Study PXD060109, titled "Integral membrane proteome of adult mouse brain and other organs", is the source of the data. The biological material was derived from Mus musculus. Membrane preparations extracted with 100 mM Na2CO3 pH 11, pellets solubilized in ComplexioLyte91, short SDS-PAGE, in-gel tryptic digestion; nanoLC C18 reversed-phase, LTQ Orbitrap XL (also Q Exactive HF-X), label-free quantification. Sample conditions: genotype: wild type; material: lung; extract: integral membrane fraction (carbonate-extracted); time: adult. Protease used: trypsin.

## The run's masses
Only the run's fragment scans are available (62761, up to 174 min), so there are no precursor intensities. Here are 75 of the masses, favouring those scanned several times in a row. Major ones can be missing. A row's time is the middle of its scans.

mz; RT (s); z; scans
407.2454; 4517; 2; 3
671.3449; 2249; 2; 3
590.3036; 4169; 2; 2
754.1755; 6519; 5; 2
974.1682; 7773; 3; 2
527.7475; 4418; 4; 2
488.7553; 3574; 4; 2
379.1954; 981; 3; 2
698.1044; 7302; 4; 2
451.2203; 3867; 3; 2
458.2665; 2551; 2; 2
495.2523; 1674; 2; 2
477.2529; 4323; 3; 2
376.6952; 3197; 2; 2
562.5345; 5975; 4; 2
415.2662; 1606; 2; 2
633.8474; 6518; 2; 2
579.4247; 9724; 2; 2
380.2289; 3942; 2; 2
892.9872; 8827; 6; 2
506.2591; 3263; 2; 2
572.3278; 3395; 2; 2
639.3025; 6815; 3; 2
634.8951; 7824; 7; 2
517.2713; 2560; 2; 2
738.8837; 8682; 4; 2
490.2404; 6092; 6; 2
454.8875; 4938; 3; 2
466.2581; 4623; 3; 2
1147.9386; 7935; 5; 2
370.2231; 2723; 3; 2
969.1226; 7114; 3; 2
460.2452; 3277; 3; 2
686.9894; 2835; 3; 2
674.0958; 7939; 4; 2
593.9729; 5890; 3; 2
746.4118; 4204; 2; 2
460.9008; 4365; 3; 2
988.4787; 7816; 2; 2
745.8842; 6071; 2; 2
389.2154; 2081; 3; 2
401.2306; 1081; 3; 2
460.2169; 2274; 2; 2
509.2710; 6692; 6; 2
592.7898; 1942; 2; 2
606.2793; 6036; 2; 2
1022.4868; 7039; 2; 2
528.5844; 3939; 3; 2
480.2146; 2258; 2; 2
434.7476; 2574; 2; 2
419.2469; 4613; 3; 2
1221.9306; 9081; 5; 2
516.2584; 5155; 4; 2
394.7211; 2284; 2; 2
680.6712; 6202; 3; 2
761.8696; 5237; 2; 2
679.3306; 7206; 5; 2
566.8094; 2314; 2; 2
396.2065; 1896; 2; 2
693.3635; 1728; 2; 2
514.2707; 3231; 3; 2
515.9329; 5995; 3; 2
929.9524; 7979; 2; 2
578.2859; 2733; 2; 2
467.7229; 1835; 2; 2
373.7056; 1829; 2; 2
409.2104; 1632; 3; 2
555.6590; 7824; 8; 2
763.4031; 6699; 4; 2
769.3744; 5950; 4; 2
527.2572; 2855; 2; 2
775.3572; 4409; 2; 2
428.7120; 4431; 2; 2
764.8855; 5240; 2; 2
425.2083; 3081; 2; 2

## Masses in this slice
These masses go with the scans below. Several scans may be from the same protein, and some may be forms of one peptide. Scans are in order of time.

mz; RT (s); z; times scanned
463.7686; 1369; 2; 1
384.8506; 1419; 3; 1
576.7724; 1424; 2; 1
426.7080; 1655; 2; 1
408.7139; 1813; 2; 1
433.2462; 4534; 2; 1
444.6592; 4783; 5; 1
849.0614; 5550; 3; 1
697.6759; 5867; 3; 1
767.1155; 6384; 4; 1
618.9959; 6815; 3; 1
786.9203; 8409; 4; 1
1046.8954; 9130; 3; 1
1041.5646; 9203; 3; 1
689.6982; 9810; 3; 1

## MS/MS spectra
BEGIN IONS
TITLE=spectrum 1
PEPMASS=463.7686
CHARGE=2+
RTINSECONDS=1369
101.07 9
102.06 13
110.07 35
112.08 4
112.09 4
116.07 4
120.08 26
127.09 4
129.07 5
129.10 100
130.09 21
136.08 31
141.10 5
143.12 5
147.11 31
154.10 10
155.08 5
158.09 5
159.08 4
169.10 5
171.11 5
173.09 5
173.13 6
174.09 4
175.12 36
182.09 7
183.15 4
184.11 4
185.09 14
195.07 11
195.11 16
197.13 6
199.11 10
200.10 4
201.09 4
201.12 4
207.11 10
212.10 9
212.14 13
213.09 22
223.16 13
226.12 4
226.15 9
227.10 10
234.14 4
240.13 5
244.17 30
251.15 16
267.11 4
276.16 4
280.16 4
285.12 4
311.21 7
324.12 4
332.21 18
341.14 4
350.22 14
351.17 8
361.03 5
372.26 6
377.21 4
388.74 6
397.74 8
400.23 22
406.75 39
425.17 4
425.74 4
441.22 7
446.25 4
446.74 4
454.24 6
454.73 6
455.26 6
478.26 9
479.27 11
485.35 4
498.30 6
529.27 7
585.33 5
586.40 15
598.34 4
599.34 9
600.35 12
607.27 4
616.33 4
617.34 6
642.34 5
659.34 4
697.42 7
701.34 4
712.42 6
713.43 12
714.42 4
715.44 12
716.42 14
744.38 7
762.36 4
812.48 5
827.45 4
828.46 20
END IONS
Ranking:
- NPETLKPK	99%
Identified fragments:
102.06,E immonium
129.10,y1-H2O
130.09,y1-NH3
147.11,y1
184.11,a2
195.07,b2-NH3
212.10,b2
226.15,y2-H2O
244.17,y2
324.12,b3-NH3
341.14,b3
372.26,y3
397.74,y7-H2O(2+)
406.75,y7(2+)
425.17,b4-NH3
455.26,precursor-NH3(2+)
485.35,y4
586.40,y5
697.42,y6-H2O
715.44,y6
812.48,y7

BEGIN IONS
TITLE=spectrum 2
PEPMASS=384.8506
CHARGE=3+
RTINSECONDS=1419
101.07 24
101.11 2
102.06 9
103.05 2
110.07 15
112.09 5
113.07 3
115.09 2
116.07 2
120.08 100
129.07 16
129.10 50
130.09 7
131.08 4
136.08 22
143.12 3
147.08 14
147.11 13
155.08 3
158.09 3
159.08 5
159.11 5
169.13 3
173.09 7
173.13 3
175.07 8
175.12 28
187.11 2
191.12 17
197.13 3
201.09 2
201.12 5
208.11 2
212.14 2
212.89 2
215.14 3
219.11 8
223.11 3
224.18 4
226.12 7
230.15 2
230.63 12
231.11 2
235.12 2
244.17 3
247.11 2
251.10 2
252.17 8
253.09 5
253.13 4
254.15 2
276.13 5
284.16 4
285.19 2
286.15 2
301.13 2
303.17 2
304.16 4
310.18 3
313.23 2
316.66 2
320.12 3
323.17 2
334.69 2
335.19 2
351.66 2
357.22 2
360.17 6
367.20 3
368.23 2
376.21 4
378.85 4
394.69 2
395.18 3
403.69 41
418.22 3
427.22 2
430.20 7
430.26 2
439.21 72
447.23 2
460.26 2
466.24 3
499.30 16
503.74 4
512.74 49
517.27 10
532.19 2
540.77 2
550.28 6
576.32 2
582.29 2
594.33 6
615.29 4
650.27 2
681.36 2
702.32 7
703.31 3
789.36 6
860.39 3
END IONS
Ranking:
- GAFASSGDRER	99%
Identified fragments:
101.07,a2
102.06,E immonium
112.09,R-NH3 immonium
120.08,F immonium
129.07,b2
131.08,AS-CO internal
147.08,SS-CO internal
158.09,y1-NH3
159.08,AS internal
175.07,SS internal
175.12,y1
191.12,AF-CO internal
219.11,AF internal
230.63,y3(2+)
276.13,b3
286.15,y2-H2O
304.16,y2
316.66,y5(2+)
351.66,y6-NH3(2+)
360.17,y6(2+)
378.85,precursor-H2O(3+)
394.69,y7-H2O(2+)
395.18,y7-NH3(2+)
403.69,y7(2+)
430.20,y8-H2O(2+)
439.21,y8(2+)
460.26,y3
503.74,y9-H2O(2+)
512.74,y9(2+)
615.29,y5-NH3
702.32,y6-NH3
860.39,y8-NH3

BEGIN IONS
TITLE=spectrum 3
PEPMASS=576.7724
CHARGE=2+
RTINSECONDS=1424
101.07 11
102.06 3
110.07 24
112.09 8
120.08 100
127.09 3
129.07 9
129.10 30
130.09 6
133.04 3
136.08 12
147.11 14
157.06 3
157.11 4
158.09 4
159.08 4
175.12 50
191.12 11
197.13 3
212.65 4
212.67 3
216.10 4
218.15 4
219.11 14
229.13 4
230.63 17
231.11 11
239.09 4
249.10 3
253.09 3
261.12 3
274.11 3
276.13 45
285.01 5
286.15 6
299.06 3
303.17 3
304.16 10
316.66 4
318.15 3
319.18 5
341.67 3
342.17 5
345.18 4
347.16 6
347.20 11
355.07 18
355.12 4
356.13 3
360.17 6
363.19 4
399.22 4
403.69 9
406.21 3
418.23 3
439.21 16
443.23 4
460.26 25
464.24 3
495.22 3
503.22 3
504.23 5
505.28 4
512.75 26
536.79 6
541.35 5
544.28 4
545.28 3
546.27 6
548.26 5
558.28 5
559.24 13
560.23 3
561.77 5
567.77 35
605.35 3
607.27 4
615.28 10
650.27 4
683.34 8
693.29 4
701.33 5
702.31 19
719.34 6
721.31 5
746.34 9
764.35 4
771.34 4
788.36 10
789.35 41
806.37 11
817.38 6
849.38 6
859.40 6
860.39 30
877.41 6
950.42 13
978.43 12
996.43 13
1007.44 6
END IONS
The same neutral mass as scan 2, in a different charge state and at about the same time. The peaks in common include that scan's y1, y2, y3, y5(2+), y6(2+), y7(2+), y8(2+) and y9(2+).
Ranking:
- GAFASSGDRER	99%
Identified fragments:
101.07,a2
102.06,E immonium
112.09,R-NH3 immonium
120.08,F immonium
129.07,b2
157.11,y1-H2O
158.09,y1-NH3
159.08,AS internal
175.12,y1
191.12,AF-CO internal
219.11,AF internal
276.13,b3
286.15,y2-H2O
304.16,y2
316.66,y5(2+)
360.17,y6(2+)
403.69,y7(2+)
439.21,y8(2+)
443.23,y3-NH3
460.26,y3
503.22,b6-H2O
504.23,y9-NH3(2+)
512.75,y9(2+)
548.26,y10(2+)
567.77,precursor-H2O(2+)
615.28,y5-NH3
693.29,b8
701.33,y6-H2O
702.31,y6-NH3
719.34,y6
788.36,y7-H2O
789.35,y7-NH3
806.37,y7
849.38,b9
859.40,y8-H2O
860.39,y8-NH3
877.41,y8
950.42,a10
978.43,b10
1007.44,y9-NH3

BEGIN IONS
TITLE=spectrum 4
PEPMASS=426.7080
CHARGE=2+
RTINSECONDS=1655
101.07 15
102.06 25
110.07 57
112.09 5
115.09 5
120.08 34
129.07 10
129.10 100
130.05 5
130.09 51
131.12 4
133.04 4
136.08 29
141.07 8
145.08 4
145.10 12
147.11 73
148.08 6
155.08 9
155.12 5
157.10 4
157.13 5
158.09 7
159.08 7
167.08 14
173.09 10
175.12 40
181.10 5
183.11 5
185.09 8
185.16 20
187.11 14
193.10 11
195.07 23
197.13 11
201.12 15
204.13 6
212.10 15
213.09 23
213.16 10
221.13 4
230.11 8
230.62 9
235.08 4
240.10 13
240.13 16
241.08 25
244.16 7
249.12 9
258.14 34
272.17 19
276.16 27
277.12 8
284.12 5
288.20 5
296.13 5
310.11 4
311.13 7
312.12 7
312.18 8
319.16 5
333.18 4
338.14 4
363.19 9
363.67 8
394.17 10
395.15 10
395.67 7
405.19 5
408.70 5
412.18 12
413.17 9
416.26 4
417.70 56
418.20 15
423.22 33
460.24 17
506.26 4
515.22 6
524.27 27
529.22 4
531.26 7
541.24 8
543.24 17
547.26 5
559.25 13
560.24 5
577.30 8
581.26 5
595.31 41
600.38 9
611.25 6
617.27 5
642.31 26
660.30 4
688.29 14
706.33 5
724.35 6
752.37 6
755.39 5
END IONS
Ranking:
- QEATFEK	99%
Identified fragments:
101.07,a1
102.06,E immonium
120.08,F immonium
129.10,y1-H2O
130.09,y1-NH3
147.11,y1
230.11,a2
240.10,b2-H2O
241.08,b2-NH3
258.14,y2-H2O
276.16,y2
311.13,b3-H2O
312.12,b3-NH3
412.18,b4-H2O
413.17,b4-NH3
417.70,precursor-H2O(2+)
418.20,precursor-NH3(2+)
423.22,y3
506.26,y4-H2O
524.27,y4
559.25,b5-H2O
560.24,b5-NH3
577.30,y5-H2O
595.31,y5
688.29,b6-H2O
724.35,y6

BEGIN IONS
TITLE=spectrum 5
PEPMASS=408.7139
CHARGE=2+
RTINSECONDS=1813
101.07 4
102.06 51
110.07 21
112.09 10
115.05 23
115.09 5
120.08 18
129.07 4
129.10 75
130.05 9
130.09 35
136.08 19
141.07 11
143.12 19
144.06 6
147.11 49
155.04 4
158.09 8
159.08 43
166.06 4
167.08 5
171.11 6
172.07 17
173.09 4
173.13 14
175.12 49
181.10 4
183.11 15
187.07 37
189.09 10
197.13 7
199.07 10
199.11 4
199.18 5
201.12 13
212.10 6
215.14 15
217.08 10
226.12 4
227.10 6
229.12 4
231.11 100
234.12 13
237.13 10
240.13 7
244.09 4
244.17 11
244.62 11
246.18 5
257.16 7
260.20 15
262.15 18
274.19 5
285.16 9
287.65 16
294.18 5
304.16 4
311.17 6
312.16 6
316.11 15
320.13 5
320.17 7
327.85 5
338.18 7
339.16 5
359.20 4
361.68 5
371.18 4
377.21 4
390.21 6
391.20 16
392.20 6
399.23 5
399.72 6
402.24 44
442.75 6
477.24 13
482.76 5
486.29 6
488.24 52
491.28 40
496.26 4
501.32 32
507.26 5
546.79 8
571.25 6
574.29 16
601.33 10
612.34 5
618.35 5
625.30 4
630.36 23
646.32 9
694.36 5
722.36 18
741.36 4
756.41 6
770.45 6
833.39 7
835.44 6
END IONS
Ranking:
- DAEVGAVR	98%
Identified fragments:
102.06,E immonium
112.09,R-NH3 immonium
158.09,y1-NH3
159.08,a2
175.12,y1
187.07,b2
257.16,y2-NH3
274.19,y2
316.11,b3
402.24,y4
501.32,y5
612.34,y6-H2O
630.36,y6

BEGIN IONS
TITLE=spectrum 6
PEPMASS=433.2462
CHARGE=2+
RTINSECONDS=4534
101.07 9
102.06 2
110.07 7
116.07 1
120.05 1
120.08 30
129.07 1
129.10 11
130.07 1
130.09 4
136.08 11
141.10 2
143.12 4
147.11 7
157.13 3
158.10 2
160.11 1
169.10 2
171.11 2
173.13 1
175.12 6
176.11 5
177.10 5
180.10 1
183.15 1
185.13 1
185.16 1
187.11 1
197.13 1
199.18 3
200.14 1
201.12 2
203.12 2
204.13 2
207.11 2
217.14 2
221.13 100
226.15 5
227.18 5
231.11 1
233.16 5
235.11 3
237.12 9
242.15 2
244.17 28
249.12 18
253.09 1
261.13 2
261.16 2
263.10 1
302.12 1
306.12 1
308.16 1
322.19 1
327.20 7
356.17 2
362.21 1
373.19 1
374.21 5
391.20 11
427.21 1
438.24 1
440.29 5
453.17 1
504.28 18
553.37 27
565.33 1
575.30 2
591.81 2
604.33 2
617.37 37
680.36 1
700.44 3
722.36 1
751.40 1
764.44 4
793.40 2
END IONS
Ranking:
- TFLLM[+15.9949]PK	99%
Identified fragments:
120.08,F immonium
129.10,y1-H2O
130.09,y1-NH3
147.11,y1
199.18,LL-CO internal
221.13,a2
226.15,y2-H2O
227.18,LL internal
231.11,b2-H2O
233.16,FL-CO internal
244.17,y2
249.12,b2
261.13,LM[+15.9949] internal
261.16,FL internal
327.20,y3-CH4SO
362.21,b3
373.19,y3-H2O
374.21,y6-NH3(2+)
391.20,y3
440.29,y4-CH4SO
504.28,y4
553.37,y5-CH4SO
617.37,y5
700.44,y6-CH4SO
764.44,y6

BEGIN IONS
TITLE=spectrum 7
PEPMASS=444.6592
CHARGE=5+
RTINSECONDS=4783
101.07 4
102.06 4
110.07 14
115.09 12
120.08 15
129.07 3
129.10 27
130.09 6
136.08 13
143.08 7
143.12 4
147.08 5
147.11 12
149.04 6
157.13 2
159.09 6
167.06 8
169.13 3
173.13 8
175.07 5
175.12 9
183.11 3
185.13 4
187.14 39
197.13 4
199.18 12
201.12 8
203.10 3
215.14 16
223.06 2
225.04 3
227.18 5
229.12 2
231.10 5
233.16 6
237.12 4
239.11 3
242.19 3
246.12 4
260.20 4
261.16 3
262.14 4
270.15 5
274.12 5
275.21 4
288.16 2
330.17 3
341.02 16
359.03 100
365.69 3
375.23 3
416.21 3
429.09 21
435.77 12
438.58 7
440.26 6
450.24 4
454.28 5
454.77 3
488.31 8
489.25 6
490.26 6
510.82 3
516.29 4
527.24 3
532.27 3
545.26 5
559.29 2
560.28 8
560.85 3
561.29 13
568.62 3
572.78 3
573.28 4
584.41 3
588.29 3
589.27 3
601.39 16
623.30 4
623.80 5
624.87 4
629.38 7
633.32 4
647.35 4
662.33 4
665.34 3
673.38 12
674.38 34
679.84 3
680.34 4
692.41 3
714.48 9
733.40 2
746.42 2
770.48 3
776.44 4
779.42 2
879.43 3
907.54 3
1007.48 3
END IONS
Ranking:
- LIKEGETVTEVIHGEPVIKK	90%
Identified fragments:
102.06,E immonium
110.07,H immonium
129.10,y1-H2O
130.09,y1-NH3
147.11,y1
169.13,b3-H2O(2+)
199.18,a2
227.18,b2
275.21,y2
454.28,y8(2+)
510.82,y9(2+)
584.41,y5
624.87,y11(2+)
770.48,y7
907.54,y8

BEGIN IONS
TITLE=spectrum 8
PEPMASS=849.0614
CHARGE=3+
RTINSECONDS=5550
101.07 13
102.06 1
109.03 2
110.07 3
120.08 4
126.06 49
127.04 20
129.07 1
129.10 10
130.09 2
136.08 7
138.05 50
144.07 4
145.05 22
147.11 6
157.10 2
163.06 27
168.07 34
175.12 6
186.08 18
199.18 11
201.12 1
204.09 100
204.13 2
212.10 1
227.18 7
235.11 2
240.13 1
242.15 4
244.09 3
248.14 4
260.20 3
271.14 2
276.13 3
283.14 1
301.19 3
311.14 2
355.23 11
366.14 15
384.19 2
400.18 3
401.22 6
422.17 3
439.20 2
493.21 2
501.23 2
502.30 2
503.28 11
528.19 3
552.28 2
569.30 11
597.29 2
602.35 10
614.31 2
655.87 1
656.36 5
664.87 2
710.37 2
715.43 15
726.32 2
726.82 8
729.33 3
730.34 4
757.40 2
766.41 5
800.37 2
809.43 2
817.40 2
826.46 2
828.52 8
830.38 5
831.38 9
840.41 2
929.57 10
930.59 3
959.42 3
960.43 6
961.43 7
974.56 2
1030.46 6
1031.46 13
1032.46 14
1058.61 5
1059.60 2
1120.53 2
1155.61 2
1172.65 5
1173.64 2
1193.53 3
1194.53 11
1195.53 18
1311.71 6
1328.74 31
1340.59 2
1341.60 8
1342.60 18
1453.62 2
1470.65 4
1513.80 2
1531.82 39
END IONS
Ranking:
- GVN[+1216.4229]ETLLVNELK	90%
Identified fragments:
102.06,E immonium
129.10,a2
130.09,y1-NH3
138.05,HexNAc fragment oxonium
144.07,HexNAc fragment oxonium
147.11,y1
157.10,b2
168.07,HexNAc-2H2O oxonium
186.08,HexNAc-H2O oxonium
199.18,LL-CO internal
204.09,HexNAc oxonium
227.18,LL internal
244.09,NE internal
260.20,y2
271.14,b3
366.14,HexHexNAc oxonium
400.18,b4
501.23,b5
503.28,y4
528.19,Hex2HexNAc oxonium
597.29,b6-NH3
602.35,y5
614.31,b6
664.87,Y0(2+)
710.37,b7-NH3
715.43,y6
766.41,Y1(2+)
826.46,b8
828.52,y7
929.57,y8
1058.61,y9
1172.65,y10
1328.74,Y0
1531.82,Y1

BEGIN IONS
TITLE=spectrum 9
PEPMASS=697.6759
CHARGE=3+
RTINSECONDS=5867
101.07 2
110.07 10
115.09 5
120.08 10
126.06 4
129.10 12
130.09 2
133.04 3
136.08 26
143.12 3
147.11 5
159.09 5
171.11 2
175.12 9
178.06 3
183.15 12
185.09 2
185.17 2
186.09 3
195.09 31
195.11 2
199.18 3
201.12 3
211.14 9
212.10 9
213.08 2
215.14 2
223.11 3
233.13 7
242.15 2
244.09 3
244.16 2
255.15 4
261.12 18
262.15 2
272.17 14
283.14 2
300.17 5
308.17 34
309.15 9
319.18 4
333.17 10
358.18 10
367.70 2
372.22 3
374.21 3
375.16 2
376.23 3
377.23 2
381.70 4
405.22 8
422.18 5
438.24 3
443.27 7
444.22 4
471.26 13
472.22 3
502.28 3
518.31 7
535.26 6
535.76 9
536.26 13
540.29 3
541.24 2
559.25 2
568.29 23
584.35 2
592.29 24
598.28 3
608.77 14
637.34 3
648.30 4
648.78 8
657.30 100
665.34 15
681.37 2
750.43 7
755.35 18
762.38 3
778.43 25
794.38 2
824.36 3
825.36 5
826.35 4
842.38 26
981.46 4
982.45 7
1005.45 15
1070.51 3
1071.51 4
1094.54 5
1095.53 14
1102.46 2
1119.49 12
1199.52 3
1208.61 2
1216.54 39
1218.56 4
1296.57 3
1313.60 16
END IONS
Ranking:
- GHIPYPLPPNYSYGLC[+57.0215]SR	99%
Identified fragments:
110.07,H immonium
133.04,C(cam) immonium
136.08,Y immonium
143.12,GL-CO internal
171.11,GL internal
175.12,y1
183.15,IP-CO internal
195.09,b2
195.11,PP internal
211.14,IP internal
212.10,PN internal
233.13,PY-CO internal
261.12,PY internal
262.15,y2
308.17,b3
333.17,b6(2+)
358.18,PYP internal
374.21,IPY internal
375.16,PNY internal
377.23,a4
405.22,b4
422.18,y3
438.24,b8(2+)
471.26,IPYP internal
472.22,PPNY internal
535.26,y4
540.29,a5
559.25,PPNYS internal
568.29,b5
592.29,y5
608.77,y10(2+)
637.34,a6
648.30,y11-H2O(2+)
648.78,y11-NH3(2+)
657.30,y11(2+)
665.34,b6
750.43,a7
755.35,y6
778.43,b7
825.36,y7-NH3
842.38,y7
1005.45,y8
1102.46,y9-NH3
1119.49,y9
1199.52,y10-NH3
1216.54,y10
1296.57,y11-NH3
1313.60,y11

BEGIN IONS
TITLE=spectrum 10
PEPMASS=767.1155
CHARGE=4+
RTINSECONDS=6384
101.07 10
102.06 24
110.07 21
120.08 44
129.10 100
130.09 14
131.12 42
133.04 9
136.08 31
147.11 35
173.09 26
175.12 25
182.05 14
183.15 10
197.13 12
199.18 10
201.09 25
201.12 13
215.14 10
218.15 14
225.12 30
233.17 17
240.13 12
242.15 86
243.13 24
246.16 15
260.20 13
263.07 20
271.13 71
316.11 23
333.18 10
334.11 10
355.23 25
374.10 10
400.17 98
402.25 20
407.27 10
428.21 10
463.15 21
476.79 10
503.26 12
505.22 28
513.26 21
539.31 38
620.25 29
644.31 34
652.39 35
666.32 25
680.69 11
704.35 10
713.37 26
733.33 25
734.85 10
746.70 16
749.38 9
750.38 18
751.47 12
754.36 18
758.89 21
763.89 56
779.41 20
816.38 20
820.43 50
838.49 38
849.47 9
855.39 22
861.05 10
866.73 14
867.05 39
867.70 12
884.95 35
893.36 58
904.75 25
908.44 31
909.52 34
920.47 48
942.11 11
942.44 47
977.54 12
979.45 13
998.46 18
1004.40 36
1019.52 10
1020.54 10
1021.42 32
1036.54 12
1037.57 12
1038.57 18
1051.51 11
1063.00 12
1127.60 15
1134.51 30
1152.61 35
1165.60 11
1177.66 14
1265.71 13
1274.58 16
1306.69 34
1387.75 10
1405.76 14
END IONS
Ranking:
- LQLLC[+47.9847]GEHKSENEEELEKELYQEAR	80%
- something unlisted	20%
Identified fragments:
101.07,Q immonium
102.06,E immonium
110.07,H immonium
136.08,Y immonium
175.12,y1
225.12,b2-NH3
242.15,b2
243.13,y4-H2O(2+)
246.16,y2
355.23,b3
503.26,y4
666.32,y5
704.35,y11(2+)
754.36,y18(3+)
779.41,y6
816.38,y20(3+)
866.73,y21(3+)
908.44,y7
942.11,y23(3+)
942.44,b8
998.46,y16(2+)
1019.52,y8-NH3
1036.54,y8
1165.60,y9

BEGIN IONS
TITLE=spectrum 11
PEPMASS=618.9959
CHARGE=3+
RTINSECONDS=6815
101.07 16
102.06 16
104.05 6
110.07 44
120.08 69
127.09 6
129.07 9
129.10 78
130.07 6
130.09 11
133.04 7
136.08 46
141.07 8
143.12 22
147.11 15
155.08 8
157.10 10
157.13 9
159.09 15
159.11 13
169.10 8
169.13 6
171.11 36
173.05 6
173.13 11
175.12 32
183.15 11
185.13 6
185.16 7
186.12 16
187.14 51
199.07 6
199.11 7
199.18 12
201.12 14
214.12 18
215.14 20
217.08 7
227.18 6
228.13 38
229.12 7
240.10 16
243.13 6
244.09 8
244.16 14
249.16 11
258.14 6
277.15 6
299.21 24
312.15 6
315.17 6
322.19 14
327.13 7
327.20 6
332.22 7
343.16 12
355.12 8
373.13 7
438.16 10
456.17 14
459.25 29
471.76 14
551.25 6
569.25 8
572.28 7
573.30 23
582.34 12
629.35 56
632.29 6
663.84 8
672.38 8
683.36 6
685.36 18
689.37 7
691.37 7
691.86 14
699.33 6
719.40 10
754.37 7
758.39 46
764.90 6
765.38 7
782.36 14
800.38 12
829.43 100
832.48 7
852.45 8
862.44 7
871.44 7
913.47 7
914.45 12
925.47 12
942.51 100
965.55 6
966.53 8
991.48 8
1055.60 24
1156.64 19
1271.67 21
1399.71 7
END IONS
Ranking:
- IGGVQ[+0.9840]QDTILAEGLHFR	65%
- IGGVQQ[+0.9840]DTILAEGLHFR	30%
Same sequence; the site is what is uncertain.
Identified fragments, taking the likeliest candidate:
101.07,Q immonium
102.06,E immonium
110.07,H immonium
120.08,F immonium
129.10,GV-CO internal
143.12,a2
157.10,GV internal
157.13,LA-CO internal
171.11,b2
175.12,y1
185.13,LA internal
187.14,TI-CO internal
199.07,DT-H2O internal
199.18,IL-CO internal
201.12,VQ[+0.9840]-CO internal
214.12,GGV internal
215.14,TI internal
217.08,DT internal
227.18,IL internal
228.13,b3
229.12,VQ[+0.9840] internal
244.09,QD internal
299.21,a4
322.19,y2
327.20,b4
343.16,GGVQ[+0.9840] internal
373.13,Q[+0.9840]QD internal
459.25,y3
471.76,y8(2+)
629.35,y5
691.37,y12-H2O(2+)
691.86,y12-NH3(2+)
699.33,b7
758.39,y6
764.90,y13(2+)
782.36,b8-H2O
800.38,b8
829.43,y7
862.44,y16-H2O(2+)
871.44,y16(2+)
913.47,b9
942.51,y8
1055.60,y9
1156.64,y10
1271.67,y11
1399.71,y12

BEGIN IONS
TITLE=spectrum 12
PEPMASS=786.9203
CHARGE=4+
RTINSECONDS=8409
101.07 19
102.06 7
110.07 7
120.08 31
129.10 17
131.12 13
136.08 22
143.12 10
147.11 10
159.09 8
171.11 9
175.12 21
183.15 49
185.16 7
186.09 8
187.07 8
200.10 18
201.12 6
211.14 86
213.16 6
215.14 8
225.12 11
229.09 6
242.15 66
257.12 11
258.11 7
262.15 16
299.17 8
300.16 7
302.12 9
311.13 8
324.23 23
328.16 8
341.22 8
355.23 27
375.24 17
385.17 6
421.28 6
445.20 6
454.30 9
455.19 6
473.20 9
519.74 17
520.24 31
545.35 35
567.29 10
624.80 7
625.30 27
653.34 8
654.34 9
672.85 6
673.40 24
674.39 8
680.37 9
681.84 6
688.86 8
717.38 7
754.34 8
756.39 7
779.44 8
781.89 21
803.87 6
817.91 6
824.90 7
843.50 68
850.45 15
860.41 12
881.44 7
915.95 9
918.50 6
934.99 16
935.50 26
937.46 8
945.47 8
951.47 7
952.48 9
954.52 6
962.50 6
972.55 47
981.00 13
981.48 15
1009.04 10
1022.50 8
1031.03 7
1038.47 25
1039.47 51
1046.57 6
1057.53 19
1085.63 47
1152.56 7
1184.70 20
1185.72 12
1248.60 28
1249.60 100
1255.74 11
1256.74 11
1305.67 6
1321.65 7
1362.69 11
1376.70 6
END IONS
Ranking:
- LQLVGSGLHEAEAAGEAQQAVLEGLQGLLSR	99%
Identified fragments:
101.07,Q immonium
102.06,E immonium
110.07,H immonium
175.12,y1
200.10,AAG internal
225.12,b2-NH3
242.15,b2
258.11,AGE internal
262.15,y2
299.17,QAV internal
300.16,LEG internal
328.16,AQQ internal
341.22,QLV internal
355.23,b3
375.24,y3
454.30,b4
545.35,y5
653.34,b13(2+)
673.40,y6
688.86,b14(2+)
717.38,b15(2+)
781.89,b16(2+)
843.50,y8
881.44,b18(2+)
945.47,b19(2+)
972.55,y9
981.00,b20(2+)
1085.63,y10
1184.70,y11
1255.74,y12
1256.74,y12 M+1
1305.67,b13
1376.70,b14

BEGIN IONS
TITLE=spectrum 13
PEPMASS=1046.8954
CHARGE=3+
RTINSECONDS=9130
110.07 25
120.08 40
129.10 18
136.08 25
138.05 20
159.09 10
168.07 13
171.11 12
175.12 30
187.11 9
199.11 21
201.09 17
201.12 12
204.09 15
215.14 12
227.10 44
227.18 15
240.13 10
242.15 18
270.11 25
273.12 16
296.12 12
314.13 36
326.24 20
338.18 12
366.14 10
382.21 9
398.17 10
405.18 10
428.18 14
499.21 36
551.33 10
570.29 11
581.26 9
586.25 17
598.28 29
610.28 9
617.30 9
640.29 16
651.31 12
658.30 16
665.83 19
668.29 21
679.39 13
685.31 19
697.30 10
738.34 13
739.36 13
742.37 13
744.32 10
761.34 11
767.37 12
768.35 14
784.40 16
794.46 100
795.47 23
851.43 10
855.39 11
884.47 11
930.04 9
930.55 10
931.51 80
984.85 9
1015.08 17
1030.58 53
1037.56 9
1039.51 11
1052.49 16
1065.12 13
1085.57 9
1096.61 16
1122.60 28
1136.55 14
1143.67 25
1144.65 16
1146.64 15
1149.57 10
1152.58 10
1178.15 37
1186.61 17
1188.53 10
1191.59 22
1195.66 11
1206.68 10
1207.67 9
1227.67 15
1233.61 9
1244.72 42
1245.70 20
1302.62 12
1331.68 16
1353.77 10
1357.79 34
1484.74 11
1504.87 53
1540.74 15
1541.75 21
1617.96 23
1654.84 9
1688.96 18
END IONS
Ranking:
- VSPESNAVYVSM[+15.9949]GLAIFLTLVHPFLVYR	99%
Identified fragments:
110.07,H immonium
120.08,F immonium
136.08,Y immonium
175.12,y1
187.11,b2
242.15,GLA internal
273.12,SNA internal
296.12,SPE-H2O internal
314.13,SPE internal
338.18,y2
405.18,SM[+15.9949]GL internal
428.18,PESN internal
499.21,PESNA internal
598.28,PESNAV internal
668.29,b7-NH3
685.31,b7
767.37,b8-NH3
784.40,b8
794.46,y6
930.04,y16(2+)
931.51,y7
984.85,y26(3+)
1030.58,y8
1096.61,y19(2+)
1143.67,y9
1178.15,y20(2+)
1227.67,y21(2+)
1244.72,y10
1357.79,y11
1504.87,y12
1617.96,y13
1688.96,y14

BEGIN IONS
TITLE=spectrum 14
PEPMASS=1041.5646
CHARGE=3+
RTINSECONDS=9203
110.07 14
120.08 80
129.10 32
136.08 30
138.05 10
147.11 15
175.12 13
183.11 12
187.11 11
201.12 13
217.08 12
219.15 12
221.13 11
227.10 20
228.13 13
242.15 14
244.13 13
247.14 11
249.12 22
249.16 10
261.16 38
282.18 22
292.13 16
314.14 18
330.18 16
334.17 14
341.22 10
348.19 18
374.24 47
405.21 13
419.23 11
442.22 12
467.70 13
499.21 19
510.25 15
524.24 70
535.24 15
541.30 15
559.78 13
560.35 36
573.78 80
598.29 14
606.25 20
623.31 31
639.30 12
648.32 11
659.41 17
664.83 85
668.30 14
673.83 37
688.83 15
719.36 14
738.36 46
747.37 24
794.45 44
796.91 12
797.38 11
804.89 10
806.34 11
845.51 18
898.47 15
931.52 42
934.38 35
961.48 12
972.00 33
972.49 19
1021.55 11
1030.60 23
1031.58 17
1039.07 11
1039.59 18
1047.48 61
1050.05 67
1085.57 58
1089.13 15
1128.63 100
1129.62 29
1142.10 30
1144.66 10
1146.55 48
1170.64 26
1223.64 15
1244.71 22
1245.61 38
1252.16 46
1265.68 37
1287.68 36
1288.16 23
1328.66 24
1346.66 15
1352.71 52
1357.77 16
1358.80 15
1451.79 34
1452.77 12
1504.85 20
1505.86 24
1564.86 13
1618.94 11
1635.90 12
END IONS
Against scan 13, the neutral mass is about 15.99 Da lighter. The peaks in common include that scan's b2, y1, y6, y7, y8, y10 and y12.
Ranking:
- VSPESNAVYVSMGLAIFLTLVHPFLVYR	90%
Identified fragments:
110.07,H immonium
120.08,F immonium
136.08,Y immonium
175.12,y1
187.11,b2
668.30,b7-NH3
794.45,y6
931.52,y7
1030.60,y8
1039.07,y18(2+)
1244.71,y10
1504.85,y12
1505.86,y12 M+1
Probable co-eluting peptide: SEC[+57.0215]TKAEQLVVTFVAGYIAGVFC[+57.0215]AIVSHPADSVVSVLNK, charge 4, m/z 1042.29; its peaks: y1 147.11, b2 217.08, y2 261.16, y3 374.24, b5 606.25, y6 659.41, b7 806.34, y8 845.51, y10 1031.58, b9 1047.48, y11 1128.63, b10 1146.55, b11 1245.61, y12 1265.68, b12 1346.66, y13 1352.71, y14 1451.79, y16 1635.90

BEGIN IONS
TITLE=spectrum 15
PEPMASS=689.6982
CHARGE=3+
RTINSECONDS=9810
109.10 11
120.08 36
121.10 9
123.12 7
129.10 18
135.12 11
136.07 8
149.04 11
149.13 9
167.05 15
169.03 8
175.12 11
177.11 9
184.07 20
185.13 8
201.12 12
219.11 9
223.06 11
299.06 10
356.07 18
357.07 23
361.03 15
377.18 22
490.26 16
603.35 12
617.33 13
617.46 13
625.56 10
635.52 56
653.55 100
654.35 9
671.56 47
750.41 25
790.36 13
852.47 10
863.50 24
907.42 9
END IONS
Ranking: no reliable match

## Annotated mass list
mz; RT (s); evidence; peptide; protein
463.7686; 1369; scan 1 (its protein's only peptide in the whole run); NPETLKPK; S2bpcox16 (rests on one peptide)
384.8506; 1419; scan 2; GAFASSGDRER; Tapbpl
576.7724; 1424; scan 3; GAFASSGDRER; Tapbpl
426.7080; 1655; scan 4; QEATFEK; Tapbpl
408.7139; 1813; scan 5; DAEVGAVR; Tapbpl
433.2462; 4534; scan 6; TFLLM[+15.9949]PK; Slc43a3
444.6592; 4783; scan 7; LIKEGETVTEVIHGEPVIKK; Postn
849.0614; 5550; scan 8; GVN[+1216.4229]ETLLVNELK; Postn
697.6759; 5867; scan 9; GHIPYPLPPNYSYGLC[+57.0215]SR; Slc43a3
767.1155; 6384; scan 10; LQLLC[+47.9847]GEHKSENEEELEKELYQEAR (uncertain); Mtx1, if the peptide is right
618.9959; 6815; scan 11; IGGVQ[+0.9840]QDTILAEGLHFR (site uncertain); Phb2
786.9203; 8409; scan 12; LQLVGSGLHEAEAAGEAQQAVLEGLQGLLSR; Emilin1
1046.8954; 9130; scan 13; VSPESNAVYVSM[+15.9949]GLAIFLTLVHPFLVYR; Slc43a3
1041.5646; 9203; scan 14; VSPESNAVYVSMGLAIFLTLVHPFLVYR; Slc43a3
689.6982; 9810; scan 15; not assigned; -

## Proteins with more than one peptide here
- Scans 2, 3, 4 and 5: 3 peptides of Tapasin-related protein (Tapbpl, Q8VD31). These scans cover residues 53-63, 137-143 and 169-176 of its 451 residues.
- Scans 6, 9, 13 and 14: 3 peptides of Equilibrative nucleobase transporter 1 (Slc43a3, A2AVZ9). These scans cover residues 204-228 and 462-489 of its 502 residues.
- Scans 7 and 8: 2 peptides of Periostin (Postn, Q62009). These scans cover residues 599-610 and 715-734 of its 838 residues.